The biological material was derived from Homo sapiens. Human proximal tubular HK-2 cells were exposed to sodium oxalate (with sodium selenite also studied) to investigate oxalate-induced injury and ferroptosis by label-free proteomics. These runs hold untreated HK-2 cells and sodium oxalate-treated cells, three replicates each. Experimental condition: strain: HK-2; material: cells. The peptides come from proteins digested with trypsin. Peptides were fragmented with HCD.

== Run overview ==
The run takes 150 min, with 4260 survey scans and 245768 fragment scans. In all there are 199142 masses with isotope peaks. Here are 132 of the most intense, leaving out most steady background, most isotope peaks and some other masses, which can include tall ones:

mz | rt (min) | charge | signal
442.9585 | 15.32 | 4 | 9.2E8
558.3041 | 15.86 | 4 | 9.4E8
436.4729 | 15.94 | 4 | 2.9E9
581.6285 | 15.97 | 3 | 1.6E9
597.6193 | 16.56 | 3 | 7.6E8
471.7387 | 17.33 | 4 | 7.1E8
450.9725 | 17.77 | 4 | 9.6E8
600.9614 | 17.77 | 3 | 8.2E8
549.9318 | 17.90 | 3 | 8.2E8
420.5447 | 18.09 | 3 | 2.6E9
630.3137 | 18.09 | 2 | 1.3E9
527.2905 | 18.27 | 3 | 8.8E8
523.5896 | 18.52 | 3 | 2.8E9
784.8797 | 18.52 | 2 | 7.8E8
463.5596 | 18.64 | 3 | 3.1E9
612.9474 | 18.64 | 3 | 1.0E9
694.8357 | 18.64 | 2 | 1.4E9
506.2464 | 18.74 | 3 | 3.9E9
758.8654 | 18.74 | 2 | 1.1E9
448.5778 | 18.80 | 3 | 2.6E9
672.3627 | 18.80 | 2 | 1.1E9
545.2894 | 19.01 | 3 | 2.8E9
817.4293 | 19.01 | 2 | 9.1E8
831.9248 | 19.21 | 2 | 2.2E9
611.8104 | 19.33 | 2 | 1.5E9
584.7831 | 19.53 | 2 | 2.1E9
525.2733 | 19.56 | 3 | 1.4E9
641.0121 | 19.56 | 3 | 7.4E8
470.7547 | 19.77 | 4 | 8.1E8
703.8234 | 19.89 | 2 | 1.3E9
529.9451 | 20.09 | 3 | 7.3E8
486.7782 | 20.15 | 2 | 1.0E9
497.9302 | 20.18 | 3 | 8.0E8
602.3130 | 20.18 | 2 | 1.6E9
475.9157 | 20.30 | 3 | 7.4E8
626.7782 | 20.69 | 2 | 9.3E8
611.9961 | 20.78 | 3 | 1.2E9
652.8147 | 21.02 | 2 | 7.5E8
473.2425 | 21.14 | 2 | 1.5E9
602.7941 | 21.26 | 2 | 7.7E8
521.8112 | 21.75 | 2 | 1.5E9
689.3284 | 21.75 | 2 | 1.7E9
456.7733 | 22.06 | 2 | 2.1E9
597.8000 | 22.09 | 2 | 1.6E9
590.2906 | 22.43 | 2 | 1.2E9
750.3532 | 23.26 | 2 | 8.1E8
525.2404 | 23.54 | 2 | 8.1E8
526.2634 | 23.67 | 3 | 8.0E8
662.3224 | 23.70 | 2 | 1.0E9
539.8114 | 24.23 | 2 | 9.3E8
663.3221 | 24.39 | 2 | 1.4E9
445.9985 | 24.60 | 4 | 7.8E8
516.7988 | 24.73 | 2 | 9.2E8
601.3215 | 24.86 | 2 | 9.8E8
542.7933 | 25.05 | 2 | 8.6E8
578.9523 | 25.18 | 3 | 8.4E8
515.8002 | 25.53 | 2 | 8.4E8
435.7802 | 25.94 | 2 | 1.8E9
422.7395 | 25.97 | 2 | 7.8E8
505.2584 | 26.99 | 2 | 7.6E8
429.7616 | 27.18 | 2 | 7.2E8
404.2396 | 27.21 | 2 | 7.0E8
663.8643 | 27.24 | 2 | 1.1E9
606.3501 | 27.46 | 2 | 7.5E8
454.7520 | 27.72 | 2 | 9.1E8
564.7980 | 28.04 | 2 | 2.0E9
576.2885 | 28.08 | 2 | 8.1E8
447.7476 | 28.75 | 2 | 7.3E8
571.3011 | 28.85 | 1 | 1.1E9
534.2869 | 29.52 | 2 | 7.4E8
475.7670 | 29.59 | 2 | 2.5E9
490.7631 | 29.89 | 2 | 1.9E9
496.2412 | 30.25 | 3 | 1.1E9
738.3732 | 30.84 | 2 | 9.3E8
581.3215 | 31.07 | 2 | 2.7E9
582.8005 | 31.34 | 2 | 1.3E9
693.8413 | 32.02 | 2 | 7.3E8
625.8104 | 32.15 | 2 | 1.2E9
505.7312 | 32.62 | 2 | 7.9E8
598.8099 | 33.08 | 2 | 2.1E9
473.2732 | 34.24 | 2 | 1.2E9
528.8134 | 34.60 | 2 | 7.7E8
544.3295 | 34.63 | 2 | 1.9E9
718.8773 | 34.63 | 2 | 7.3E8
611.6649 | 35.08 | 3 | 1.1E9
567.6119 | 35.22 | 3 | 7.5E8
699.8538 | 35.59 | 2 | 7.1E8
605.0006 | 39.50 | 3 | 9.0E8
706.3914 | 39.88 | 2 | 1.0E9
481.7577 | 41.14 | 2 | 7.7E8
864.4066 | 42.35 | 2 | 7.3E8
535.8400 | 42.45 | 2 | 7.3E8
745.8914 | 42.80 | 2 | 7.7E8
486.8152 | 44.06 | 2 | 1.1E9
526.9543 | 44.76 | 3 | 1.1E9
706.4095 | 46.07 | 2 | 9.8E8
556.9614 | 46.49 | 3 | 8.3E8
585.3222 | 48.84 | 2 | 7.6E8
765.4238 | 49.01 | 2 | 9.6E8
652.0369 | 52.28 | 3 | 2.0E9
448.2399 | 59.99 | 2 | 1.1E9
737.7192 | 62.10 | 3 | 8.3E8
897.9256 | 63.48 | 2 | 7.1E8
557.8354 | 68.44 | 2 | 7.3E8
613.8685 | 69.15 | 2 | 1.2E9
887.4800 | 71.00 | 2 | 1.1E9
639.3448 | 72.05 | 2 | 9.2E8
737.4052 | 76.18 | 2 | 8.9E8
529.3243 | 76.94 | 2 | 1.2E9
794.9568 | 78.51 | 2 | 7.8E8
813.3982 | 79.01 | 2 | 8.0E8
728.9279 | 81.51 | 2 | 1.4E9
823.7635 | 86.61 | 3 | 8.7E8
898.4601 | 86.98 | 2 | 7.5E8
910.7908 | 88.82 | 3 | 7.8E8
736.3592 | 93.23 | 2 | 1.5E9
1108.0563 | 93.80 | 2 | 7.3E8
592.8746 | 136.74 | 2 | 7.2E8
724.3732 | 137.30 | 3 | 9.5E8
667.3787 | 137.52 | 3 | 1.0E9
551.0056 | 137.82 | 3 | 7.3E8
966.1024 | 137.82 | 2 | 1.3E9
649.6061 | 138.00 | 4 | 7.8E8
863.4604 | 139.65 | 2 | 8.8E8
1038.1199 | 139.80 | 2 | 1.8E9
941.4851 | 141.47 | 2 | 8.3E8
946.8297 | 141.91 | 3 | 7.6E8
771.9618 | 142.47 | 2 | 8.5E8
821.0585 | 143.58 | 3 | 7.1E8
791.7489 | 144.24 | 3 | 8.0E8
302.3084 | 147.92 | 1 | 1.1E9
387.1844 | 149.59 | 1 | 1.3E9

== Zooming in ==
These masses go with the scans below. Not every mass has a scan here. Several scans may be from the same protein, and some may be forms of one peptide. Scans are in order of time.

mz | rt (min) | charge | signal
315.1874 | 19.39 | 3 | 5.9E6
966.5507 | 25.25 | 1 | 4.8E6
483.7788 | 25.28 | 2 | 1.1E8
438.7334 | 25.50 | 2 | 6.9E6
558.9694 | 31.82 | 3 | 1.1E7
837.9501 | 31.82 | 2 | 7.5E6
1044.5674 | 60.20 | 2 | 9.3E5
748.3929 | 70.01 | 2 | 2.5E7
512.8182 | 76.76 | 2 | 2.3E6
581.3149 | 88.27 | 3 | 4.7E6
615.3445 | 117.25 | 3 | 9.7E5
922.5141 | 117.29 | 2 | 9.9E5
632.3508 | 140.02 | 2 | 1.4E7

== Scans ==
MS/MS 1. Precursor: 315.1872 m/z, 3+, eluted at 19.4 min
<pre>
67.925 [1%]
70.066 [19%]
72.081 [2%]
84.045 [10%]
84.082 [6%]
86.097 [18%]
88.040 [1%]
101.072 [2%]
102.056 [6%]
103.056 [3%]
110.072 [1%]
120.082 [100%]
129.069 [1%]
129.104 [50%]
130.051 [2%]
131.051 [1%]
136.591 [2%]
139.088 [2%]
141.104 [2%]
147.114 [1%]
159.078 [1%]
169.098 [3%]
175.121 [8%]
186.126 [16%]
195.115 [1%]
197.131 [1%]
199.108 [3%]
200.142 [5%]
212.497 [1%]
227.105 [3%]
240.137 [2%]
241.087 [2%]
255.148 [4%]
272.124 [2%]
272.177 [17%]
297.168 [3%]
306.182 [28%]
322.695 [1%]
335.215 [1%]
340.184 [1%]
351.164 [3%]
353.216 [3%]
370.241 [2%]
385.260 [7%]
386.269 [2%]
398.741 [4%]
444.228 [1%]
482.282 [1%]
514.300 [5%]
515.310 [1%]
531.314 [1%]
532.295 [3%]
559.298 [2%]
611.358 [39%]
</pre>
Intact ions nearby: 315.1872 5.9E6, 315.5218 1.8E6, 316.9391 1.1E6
Matches:
- FGKPELPR	firm
From: Cyclin-G-associated kinase (GAK, O14976)
What each peak is:
120.082	F immonium
611.358	y(5)
306.182	y(5)++
70.066	P immonium
86.097	L/I immonium
272.177	y(2)
186.126	GK internal
84.045	E-H2O immonium
175.121	y(1)
385.260	y(3)
102.056	E immonium
84.082	K-NH3 immonium
514.300	y(4)
398.741	y(7)++
255.148	y(2)-NH3
227.105	PE internal
199.108	PE-CO internal
559.298	b(5)
136.591	y(2)++

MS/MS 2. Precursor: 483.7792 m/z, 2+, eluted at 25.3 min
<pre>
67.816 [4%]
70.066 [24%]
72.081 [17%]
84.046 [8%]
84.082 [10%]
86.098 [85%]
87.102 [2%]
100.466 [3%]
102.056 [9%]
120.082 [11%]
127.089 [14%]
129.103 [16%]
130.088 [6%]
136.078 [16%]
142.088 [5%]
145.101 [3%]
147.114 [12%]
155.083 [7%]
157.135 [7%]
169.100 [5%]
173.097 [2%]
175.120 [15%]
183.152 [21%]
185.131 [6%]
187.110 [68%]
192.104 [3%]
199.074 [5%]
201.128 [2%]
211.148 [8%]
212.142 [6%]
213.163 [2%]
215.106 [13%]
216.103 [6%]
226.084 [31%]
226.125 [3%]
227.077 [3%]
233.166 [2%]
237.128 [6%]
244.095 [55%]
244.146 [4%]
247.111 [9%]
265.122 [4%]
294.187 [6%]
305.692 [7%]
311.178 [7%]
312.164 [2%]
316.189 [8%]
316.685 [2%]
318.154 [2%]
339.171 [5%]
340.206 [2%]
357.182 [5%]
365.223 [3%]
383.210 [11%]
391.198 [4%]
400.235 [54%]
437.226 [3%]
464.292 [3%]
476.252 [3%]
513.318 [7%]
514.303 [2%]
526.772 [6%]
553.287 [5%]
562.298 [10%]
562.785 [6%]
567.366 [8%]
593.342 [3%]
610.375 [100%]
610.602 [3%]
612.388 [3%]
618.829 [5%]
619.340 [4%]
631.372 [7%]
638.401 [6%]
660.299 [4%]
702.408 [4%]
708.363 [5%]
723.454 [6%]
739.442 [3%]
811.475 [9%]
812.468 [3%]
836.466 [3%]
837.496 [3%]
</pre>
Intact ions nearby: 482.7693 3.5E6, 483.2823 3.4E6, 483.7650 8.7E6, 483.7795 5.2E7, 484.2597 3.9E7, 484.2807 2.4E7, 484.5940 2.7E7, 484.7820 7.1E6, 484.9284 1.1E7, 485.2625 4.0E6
Matches:
- ENLPIPQR	firm
From: Delta-1-pyrroline-5-carboxylate synthase (ALDH18A1, P54886)
What each peak is:
610.375	y(5)
86.098	L/I immonium
244.095	b(2)
400.235	y(3)
226.084	b(2)-H2O
70.066	P immonium
183.152	LP-CO internal
175.120	y(1)
383.210	y(3)-NH3
102.056	a(1)
211.148	LP internal
84.046	E-H2O immonium
513.318	y(4)
305.692	y(5)++
723.454	y(6)
216.103	a(2)
339.171	b(3)-H2O
357.182	b(3)
837.496	y(7)
593.342	y(5)-NH3
87.102	L/I immonium 13C

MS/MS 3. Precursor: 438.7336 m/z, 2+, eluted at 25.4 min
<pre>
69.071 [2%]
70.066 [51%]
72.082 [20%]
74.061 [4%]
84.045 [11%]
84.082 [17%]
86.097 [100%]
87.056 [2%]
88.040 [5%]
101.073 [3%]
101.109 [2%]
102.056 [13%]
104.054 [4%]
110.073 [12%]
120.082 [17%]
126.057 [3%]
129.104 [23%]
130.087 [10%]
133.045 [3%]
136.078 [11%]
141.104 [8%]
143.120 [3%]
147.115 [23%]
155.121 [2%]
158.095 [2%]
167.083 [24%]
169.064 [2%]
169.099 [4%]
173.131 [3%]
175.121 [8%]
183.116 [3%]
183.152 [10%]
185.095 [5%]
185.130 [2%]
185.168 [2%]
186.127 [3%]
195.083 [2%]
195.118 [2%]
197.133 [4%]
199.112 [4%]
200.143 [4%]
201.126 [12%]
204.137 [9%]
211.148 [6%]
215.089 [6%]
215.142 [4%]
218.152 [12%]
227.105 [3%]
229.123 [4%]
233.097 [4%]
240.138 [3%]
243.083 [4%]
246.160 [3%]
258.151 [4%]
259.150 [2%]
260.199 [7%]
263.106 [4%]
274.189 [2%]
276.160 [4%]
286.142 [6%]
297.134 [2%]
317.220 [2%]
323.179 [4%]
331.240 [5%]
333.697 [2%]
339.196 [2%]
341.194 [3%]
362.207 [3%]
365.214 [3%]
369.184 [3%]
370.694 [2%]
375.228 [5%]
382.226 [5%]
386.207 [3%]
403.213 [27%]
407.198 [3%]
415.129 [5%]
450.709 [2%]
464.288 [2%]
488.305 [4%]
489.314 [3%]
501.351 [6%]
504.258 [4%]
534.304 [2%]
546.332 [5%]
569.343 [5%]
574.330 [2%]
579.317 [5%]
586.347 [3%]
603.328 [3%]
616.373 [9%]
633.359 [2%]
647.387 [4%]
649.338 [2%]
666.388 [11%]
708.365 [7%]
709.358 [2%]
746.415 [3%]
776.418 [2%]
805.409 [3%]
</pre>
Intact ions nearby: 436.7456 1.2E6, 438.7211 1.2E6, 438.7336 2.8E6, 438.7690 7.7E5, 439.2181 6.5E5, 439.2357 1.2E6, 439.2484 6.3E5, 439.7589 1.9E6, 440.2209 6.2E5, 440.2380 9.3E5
Matches:
- APEDFLGK	firm
From: THO complex subunit 1 (THOC1, Q96FV9)
What each peak is:
86.097	L/I immonium
70.066	P immonium
403.213	y(7)++
129.104	y(1)-H2O
147.115	y(1)
84.082	K-NH3 immonium
120.082	F immonium
102.056	E immonium
84.045	E-H2O immonium
130.087	y(1)-NH3
204.137	y(2)
141.104	a(2)
708.365	y(6)
88.040	D immonium
579.317	y(5)
169.099	b(2)
805.409	y(7)
186.127	y(2)-H2O
101.109	K immonium
317.220	y(3)
464.288	y(4)

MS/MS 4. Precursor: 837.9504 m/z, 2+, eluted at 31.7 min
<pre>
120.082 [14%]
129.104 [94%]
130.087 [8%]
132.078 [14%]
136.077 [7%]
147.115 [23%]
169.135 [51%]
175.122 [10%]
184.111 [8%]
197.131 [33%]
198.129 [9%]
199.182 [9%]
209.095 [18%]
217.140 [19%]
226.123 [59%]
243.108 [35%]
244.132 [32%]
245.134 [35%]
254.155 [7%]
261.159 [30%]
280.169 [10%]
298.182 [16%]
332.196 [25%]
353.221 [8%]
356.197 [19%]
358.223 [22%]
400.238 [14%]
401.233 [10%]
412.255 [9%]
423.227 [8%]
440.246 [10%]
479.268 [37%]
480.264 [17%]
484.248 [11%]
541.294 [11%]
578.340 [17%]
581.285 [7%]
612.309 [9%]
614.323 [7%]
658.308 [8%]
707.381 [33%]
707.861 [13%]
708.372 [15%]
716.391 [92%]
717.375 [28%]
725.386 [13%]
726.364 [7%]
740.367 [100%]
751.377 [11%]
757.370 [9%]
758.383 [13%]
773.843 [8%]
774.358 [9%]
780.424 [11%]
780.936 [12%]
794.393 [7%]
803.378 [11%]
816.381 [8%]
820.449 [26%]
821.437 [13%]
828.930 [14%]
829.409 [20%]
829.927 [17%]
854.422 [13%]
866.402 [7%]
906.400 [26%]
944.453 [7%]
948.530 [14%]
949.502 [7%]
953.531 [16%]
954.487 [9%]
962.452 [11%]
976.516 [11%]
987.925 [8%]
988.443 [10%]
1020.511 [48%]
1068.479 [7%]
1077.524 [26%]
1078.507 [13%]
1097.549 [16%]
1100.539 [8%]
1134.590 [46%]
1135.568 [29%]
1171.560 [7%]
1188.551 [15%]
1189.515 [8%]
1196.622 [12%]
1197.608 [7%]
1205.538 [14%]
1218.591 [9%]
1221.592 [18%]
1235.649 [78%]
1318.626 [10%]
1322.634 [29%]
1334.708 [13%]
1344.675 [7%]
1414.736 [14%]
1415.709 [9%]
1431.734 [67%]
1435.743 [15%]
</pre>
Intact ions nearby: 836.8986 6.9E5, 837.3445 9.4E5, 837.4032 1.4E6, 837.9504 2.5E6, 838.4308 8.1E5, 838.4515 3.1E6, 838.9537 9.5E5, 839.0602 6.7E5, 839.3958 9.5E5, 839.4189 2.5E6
Matches:
- DKPVTGEQIEVFANK	firm
From: THO complex subunit 1 (THOC1, Q96FV9)
What each peak is:
129.104	y(1)-H2O
716.391	y(13)++
1235.649	y(11)
1431.734	y(13)
226.123	b(2)-H2O
1134.590	y(10)
479.268	y(4)
707.381	y(6)
244.132	b(2)
261.159	y(2)
820.449	y(7)
332.196	y(3)
147.115	y(1)
829.409	prec-NH3++
578.340	y(5)
1097.549	b(10)
828.930	prec-H2O++
120.082	F immonium
1414.736	b(13)
948.530	y(8)
1334.708	y(12)
707.861	b(13)++
1196.622	b(11)
541.294	b(5)
484.248	PVTGE internal
780.424	y(14)++
440.246	b(4)
612.309	PVTGEQ internal
1218.591	y(11)-NH3
423.227	b(4)-NH3
130.087	y(1)-NH3
581.285	b(6)-NH3

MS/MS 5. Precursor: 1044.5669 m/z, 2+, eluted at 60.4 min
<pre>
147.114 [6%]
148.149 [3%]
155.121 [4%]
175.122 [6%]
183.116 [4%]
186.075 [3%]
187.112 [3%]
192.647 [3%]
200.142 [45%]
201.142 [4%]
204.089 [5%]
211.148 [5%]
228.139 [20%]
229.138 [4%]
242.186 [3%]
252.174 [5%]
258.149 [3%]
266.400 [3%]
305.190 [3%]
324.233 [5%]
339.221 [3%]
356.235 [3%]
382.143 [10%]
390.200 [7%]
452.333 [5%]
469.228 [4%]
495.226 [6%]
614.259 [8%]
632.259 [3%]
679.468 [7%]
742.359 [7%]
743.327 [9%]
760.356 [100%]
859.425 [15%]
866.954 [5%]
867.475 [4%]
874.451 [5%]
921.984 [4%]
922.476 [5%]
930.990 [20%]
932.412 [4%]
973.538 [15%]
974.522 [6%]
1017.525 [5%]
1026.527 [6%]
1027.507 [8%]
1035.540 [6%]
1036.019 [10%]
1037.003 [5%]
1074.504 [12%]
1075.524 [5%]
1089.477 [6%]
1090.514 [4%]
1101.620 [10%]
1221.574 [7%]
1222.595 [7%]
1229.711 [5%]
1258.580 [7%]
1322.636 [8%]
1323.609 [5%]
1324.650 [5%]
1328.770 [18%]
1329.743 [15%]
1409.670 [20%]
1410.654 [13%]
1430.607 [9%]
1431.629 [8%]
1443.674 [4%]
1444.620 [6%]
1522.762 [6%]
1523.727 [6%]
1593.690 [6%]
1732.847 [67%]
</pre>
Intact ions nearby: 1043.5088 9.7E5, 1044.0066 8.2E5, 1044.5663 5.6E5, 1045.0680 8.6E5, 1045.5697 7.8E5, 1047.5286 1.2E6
Matches:
- NIKPLLSTFSQVPGSENEK	firm
From: THO complex subunit 1 (THOC1, Q96FV9)
What each peak is:
760.356	y(7)
1732.847	y(16)
200.142	a(2)
1409.670	y(13)
930.990	y(17)++
228.139	b(2)
1328.770	b(12)
859.425	y(8)
1074.504	y(10)
1036.019	prec-NH3++
1101.620	b(10)
743.327	y(7)-NH3
1322.636	y(12)
1221.574	y(11)
679.468	b(6)
390.200	y(3)
1522.762	y(14)
1035.540	prec-H2O++
147.114	y(1)
211.148	PL internal
1229.711	b(11)
324.233	PLL internal
866.954	y(16)++
922.476	y(17)-NH3++
201.142	a(2) 13C
921.984	y(17)-H2O++
258.149	y(2)-H2O
356.235	b(3)

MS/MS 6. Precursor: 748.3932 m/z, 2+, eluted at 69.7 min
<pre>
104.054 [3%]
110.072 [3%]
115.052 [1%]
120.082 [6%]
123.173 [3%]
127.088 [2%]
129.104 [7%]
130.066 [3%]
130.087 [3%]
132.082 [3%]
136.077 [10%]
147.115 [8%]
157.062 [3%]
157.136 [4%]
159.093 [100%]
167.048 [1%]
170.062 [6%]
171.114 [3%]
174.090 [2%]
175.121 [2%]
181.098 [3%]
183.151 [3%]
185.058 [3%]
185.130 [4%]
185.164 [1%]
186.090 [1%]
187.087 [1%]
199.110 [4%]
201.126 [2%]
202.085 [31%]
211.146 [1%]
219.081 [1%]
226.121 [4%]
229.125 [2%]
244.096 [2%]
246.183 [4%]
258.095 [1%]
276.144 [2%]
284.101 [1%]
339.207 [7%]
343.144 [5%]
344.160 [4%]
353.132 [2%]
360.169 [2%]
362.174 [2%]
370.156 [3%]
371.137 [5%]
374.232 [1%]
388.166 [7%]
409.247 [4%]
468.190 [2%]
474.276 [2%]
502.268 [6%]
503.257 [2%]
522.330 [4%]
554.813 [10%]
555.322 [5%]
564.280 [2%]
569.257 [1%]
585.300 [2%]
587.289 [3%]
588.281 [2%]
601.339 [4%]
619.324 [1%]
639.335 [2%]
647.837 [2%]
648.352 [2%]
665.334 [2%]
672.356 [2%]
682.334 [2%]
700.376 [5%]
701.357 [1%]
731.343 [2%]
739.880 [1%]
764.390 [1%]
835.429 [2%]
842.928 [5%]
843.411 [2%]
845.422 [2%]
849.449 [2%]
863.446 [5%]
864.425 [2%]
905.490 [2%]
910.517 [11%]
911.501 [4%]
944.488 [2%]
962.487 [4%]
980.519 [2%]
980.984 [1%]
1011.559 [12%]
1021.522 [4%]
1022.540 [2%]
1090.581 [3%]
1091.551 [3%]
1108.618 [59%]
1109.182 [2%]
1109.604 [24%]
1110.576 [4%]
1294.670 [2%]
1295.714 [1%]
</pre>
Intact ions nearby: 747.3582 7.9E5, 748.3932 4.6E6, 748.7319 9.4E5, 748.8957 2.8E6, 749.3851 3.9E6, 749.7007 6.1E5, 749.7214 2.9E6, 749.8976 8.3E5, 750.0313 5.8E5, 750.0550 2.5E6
Matches:
- SNWPTYPQLYVK	firm
From: Glutaredoxin-3 (GLRX3, O76003)
What each peak is:
159.093	W immonium
1108.618	y(9)
202.085	b(2)
1011.559	y(8)
910.517	y(7)
554.813	y(9)++
136.077	Y immonium
147.115	y(1)
388.166	b(3)
339.207	PQL internal
129.104	y(1)-H2O
502.268	YPQL internal
371.137	b(3)-NH3
700.376	PTYPQL internal
601.339	PQLYV internal
199.110	PT internal
226.121	PQ internal
409.247	y(3)
246.183	y(2)
522.330	y(4)
181.098	PT-H2O internal
171.114	PT-CO internal
130.087	y(1)-NH3
1090.581	y(9)-H2O
370.156	b(3)-H2O
185.058	b(2)-NH3
587.289	PTYPQ internal
647.837	y(10)++
360.169	a(3)
174.090	a(2)
468.190	b(4)-NH3
362.174	PTY internal
639.335	y(10)-NH3++
1294.670	y(10)
739.880	prec-NH3++
374.232	y(6)++

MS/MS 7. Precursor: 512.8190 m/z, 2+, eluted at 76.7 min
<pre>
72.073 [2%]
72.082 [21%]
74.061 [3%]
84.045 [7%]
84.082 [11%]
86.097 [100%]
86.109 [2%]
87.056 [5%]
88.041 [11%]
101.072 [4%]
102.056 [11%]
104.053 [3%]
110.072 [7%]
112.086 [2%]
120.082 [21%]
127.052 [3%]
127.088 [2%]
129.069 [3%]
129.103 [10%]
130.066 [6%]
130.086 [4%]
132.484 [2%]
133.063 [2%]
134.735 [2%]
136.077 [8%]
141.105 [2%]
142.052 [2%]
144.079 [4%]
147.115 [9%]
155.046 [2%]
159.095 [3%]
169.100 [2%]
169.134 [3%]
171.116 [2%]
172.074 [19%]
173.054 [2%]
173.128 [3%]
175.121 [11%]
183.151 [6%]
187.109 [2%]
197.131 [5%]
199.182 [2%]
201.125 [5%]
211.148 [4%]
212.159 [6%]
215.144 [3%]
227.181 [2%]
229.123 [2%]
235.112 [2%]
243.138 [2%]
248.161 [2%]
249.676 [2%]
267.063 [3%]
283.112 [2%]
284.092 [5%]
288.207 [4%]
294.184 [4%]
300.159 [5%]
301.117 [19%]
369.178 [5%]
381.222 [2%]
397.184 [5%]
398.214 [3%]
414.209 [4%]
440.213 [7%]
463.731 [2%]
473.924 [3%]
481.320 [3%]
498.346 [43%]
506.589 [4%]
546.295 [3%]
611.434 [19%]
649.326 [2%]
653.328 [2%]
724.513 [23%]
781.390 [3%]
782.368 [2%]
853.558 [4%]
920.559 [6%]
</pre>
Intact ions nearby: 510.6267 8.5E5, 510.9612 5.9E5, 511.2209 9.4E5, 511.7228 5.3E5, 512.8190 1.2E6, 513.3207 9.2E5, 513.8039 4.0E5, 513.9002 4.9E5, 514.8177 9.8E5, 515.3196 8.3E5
Matches:
- NGELLPILR	firm
From: Glutaredoxin-3 (GLRX3, O76003)
What each peak is:
86.097	L/I immonium
498.346	y(4)
724.513	y(6)
301.117	b(3)
611.434	y(5)
172.074	b(2)
175.121	y(1)
102.056	E immonium
84.045	E-H2O immonium
183.151	LP-CO internal
300.159	GEL internal
397.184	b(4)-NH3
284.092	b(3)-NH3
87.056	a(1)
414.209	b(4)
144.079	a(2)
853.558	y(7)
288.207	y(2)
211.148	LP internal
481.320	y(4)-NH3
249.676	y(4)++
283.112	b(3)-H2O
243.138	EL internal
155.046	b(2)-NH3

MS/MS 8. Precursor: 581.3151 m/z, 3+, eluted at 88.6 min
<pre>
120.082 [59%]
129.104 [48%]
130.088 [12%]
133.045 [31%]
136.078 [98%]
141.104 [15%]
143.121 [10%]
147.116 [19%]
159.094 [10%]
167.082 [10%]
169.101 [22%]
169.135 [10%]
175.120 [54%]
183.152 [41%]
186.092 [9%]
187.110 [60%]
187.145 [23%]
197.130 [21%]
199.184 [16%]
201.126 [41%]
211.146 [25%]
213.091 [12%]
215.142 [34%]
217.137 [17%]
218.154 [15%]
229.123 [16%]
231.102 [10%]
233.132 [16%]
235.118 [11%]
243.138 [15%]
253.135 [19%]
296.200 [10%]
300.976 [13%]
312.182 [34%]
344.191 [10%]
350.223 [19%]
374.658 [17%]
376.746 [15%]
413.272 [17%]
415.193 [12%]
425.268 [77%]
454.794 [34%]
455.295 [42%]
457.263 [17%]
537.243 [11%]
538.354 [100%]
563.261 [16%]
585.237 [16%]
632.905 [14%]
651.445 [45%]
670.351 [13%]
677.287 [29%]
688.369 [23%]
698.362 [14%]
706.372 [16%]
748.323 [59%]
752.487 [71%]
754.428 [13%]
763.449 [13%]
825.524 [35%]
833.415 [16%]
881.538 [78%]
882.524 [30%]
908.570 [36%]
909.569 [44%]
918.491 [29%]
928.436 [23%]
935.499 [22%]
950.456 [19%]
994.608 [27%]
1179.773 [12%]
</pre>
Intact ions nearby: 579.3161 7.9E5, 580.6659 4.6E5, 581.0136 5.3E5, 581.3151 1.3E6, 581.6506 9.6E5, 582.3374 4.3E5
Matches:
- YPAAC(+57.02)NALETLLIHR	firm
From: Delta-1-pyrroline-5-carboxylate synthase (ALDH18A1, P54886)
What each peak is:
538.354	y(4)
136.078	Y immonium
881.538	y(7)
425.268	y(3)
752.487	y(6)
748.323	b(7)
175.120	y(1)
651.445	y(5)
312.182	y(2)
133.045	C(cam) immonium
677.287	b(6)
994.608	y(8)
233.132	a(2)
376.746	y(6)++

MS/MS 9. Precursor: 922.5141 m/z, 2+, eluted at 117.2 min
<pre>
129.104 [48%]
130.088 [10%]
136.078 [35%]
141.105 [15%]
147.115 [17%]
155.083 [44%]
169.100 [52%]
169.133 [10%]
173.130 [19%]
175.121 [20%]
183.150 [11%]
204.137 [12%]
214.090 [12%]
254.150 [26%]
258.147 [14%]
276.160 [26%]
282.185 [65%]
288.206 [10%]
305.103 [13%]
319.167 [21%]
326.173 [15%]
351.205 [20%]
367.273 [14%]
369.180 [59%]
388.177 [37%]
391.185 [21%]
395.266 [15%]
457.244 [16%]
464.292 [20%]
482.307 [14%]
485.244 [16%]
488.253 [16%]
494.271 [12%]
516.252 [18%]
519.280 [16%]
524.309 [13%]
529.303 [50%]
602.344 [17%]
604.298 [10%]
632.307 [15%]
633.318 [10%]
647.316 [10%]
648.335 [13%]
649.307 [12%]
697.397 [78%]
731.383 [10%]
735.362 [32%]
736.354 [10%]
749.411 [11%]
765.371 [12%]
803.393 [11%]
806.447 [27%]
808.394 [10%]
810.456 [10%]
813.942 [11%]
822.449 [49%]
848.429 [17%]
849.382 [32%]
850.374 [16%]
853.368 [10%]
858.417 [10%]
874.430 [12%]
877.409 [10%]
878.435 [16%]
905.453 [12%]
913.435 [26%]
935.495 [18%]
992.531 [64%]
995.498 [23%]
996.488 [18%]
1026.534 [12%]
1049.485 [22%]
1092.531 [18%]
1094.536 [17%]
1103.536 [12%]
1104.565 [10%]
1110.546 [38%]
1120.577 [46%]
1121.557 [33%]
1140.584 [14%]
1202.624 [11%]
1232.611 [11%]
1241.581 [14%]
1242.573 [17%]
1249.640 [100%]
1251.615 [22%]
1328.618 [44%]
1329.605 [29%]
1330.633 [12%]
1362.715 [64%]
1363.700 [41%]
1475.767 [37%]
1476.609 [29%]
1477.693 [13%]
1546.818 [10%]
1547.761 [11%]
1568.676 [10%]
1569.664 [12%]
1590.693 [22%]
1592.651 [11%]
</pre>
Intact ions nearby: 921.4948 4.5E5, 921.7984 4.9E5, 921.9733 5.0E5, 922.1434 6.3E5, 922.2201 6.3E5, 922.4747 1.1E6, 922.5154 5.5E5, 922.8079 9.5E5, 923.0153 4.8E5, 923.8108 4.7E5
Matches:
- SLPALIEQGEGFSQVLR	firm
From: Kinetochore-associated protein NSL1 homolog (NSL1, Q96IY1)
What each peak is:
1249.640	y(11)
282.185	LPA internal
992.531	y(9)
1362.715	y(12)
822.449	y(15)++
1120.577	y(10)
1475.767	y(13)
806.447	y(7)
464.292	b(5)-H2O
175.121	y(1)
351.205	b(4)-H2O
173.130	a(2)
935.495	y(8)
488.253	y(9)-NH3++
395.266	LPAL internal
482.307	b(5)
524.309	PALIE internal
1103.536	y(10)-NH3
1232.611	y(11)-NH3
813.942	y(15)-NH3++
1546.818	y(14)
288.206	y(2)

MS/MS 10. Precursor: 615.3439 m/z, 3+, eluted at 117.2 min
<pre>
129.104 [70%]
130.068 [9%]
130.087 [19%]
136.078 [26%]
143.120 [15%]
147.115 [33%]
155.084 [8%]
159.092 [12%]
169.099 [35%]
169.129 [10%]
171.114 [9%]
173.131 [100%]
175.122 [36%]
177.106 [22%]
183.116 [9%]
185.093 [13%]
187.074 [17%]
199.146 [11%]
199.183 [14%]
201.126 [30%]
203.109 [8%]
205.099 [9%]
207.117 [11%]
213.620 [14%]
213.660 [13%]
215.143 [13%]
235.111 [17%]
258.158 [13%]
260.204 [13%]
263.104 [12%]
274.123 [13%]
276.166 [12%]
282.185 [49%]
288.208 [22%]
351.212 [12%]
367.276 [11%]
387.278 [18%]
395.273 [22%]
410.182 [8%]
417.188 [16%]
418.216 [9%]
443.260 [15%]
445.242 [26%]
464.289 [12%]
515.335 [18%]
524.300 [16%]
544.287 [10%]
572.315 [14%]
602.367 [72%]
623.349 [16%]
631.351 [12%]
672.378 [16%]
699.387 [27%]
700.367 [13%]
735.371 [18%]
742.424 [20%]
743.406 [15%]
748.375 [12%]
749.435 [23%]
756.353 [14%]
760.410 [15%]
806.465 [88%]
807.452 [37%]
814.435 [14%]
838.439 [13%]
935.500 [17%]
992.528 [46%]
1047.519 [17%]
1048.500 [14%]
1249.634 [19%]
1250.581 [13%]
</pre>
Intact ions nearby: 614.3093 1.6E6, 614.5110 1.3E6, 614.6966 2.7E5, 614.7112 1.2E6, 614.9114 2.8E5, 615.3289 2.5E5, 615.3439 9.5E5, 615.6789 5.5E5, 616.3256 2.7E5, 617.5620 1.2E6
Same neutral mass as scan 9, at another charge and at about the same time. Recurring here: scan 9's y(1), y(2), y(7), y(8), y(9) and y(11).
Matches:
- SLPALIEQGEGFSQVLR	firm
From: Kinetochore-associated protein NSL1 homolog (NSL1, Q96IY1)
What each peak is:
173.131	a(2)
806.465	y(7)
602.367	y(5)
282.185	LPA internal
992.528	y(9)
175.122	y(1)
201.126	b(2)
749.435	y(6)
395.273	LPAL internal
288.208	y(2)
1249.634	y(11)
515.335	y(4)
387.278	y(3)
935.500	y(8)
464.289	b(5)-H2O
351.212	b(4)-H2O
183.116	b(2)-H2O

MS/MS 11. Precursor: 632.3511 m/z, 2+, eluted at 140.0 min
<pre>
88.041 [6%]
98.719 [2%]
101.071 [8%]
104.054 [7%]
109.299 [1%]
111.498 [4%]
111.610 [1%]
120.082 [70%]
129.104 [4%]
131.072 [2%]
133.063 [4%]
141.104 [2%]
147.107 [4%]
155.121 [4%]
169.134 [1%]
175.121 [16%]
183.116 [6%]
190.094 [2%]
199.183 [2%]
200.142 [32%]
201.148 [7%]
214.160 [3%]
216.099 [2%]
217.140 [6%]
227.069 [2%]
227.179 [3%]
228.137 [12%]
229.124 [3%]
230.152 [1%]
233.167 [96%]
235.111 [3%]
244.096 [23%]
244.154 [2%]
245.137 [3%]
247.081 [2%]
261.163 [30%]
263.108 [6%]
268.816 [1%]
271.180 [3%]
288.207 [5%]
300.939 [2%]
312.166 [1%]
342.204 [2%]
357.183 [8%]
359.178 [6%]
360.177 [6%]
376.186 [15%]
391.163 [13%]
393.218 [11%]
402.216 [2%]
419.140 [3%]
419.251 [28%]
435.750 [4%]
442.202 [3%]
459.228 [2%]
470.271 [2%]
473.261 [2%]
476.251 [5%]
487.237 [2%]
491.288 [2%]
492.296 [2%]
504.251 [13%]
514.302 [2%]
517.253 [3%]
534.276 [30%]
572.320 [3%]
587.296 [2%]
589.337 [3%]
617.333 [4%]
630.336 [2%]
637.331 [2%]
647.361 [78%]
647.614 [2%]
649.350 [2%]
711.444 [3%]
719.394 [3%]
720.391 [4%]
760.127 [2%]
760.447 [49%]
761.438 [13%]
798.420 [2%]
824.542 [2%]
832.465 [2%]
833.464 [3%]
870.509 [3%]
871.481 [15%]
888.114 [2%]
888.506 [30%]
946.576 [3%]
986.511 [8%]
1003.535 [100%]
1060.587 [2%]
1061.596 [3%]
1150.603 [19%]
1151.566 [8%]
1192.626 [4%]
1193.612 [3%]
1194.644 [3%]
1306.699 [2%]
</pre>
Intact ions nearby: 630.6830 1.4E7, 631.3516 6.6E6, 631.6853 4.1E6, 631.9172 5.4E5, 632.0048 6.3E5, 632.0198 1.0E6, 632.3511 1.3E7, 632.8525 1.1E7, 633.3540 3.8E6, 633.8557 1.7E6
Matches:
- LFDQIIDMLR	firm
From: Delta-1-pyrroline-5-carboxylate synthase (ALDH18A1, P54886)
What each peak is:
1003.535	y(8)
233.167	a(2)
647.361	y(5)
120.082	F immonium
760.447	y(6)
261.163	b(2)
534.276	y(4)
888.506	y(7)
419.251	y(3)
244.096	DQ internal
1150.603	y(9)
175.121	y(1)
871.481	y(7)-NH3
391.163	FDQ internal
504.251	b(4)
357.183	DQI internal
101.071	Q immonium
986.511	y(8)-NH3
104.054	M immonium
263.108	FD internal
88.041	D immonium
288.207	y(2)
617.333	b(5)
435.750	y(7)-H2O++
227.179	II internal
271.180	y(2)-NH3
589.337	a(5)
235.111	FD-CO internal
517.253	y(4)-NH3
630.336	y(5)-NH3
216.099	DQ-CO internal
199.183	II-CO internal
342.204	IID internal

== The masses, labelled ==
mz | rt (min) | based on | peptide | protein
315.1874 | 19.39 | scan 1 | FGKPELPR | GAK
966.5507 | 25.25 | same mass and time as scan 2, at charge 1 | ENLPIPQR | ALDH18A1
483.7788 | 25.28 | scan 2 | ENLPIPQR | ALDH18A1
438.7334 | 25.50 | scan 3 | APEDFLGK | THOC1
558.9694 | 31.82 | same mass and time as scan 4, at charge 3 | DKPVTGEQIEVFANK | THOC1
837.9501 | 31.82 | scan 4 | DKPVTGEQIEVFANK | THOC1
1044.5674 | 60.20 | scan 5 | NIKPLLSTFSQVPGSENEK | THOC1
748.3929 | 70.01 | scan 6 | SNWPTYPQLYVK | GLRX3
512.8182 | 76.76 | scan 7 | NGELLPILR | GLRX3
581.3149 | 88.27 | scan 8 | YPAAC(+57.02)NALETLLIHR | ALDH18A1
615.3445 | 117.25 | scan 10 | SLPALIEQGEGFSQVLR | NSL1
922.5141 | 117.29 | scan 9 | SLPALIEQGEGFSQVLR | NSL1
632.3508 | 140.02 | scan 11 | LFDQIIDMLR | ALDH18A1

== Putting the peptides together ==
- Scans 2, 8 and 11: 3 peptides of Delta-1-pyrroline-5-carboxylate synthase (ALDH18A1, P54886). These scans cover residues 608-622, 629-638 and 785-792 of its 795 residues.
- Scans 3, 4 and 5: 3 peptides of THO complex subunit 1 (THOC1, Q96FV9). These scans cover residues 29-47, 418-425 and 566-580 of its 657 residues.
- Scans 6 and 7: 2 peptides of Glutaredoxin-3 (GLRX3, O76003). These scans cover residues 297-308 and 324-332 of its 335 residues.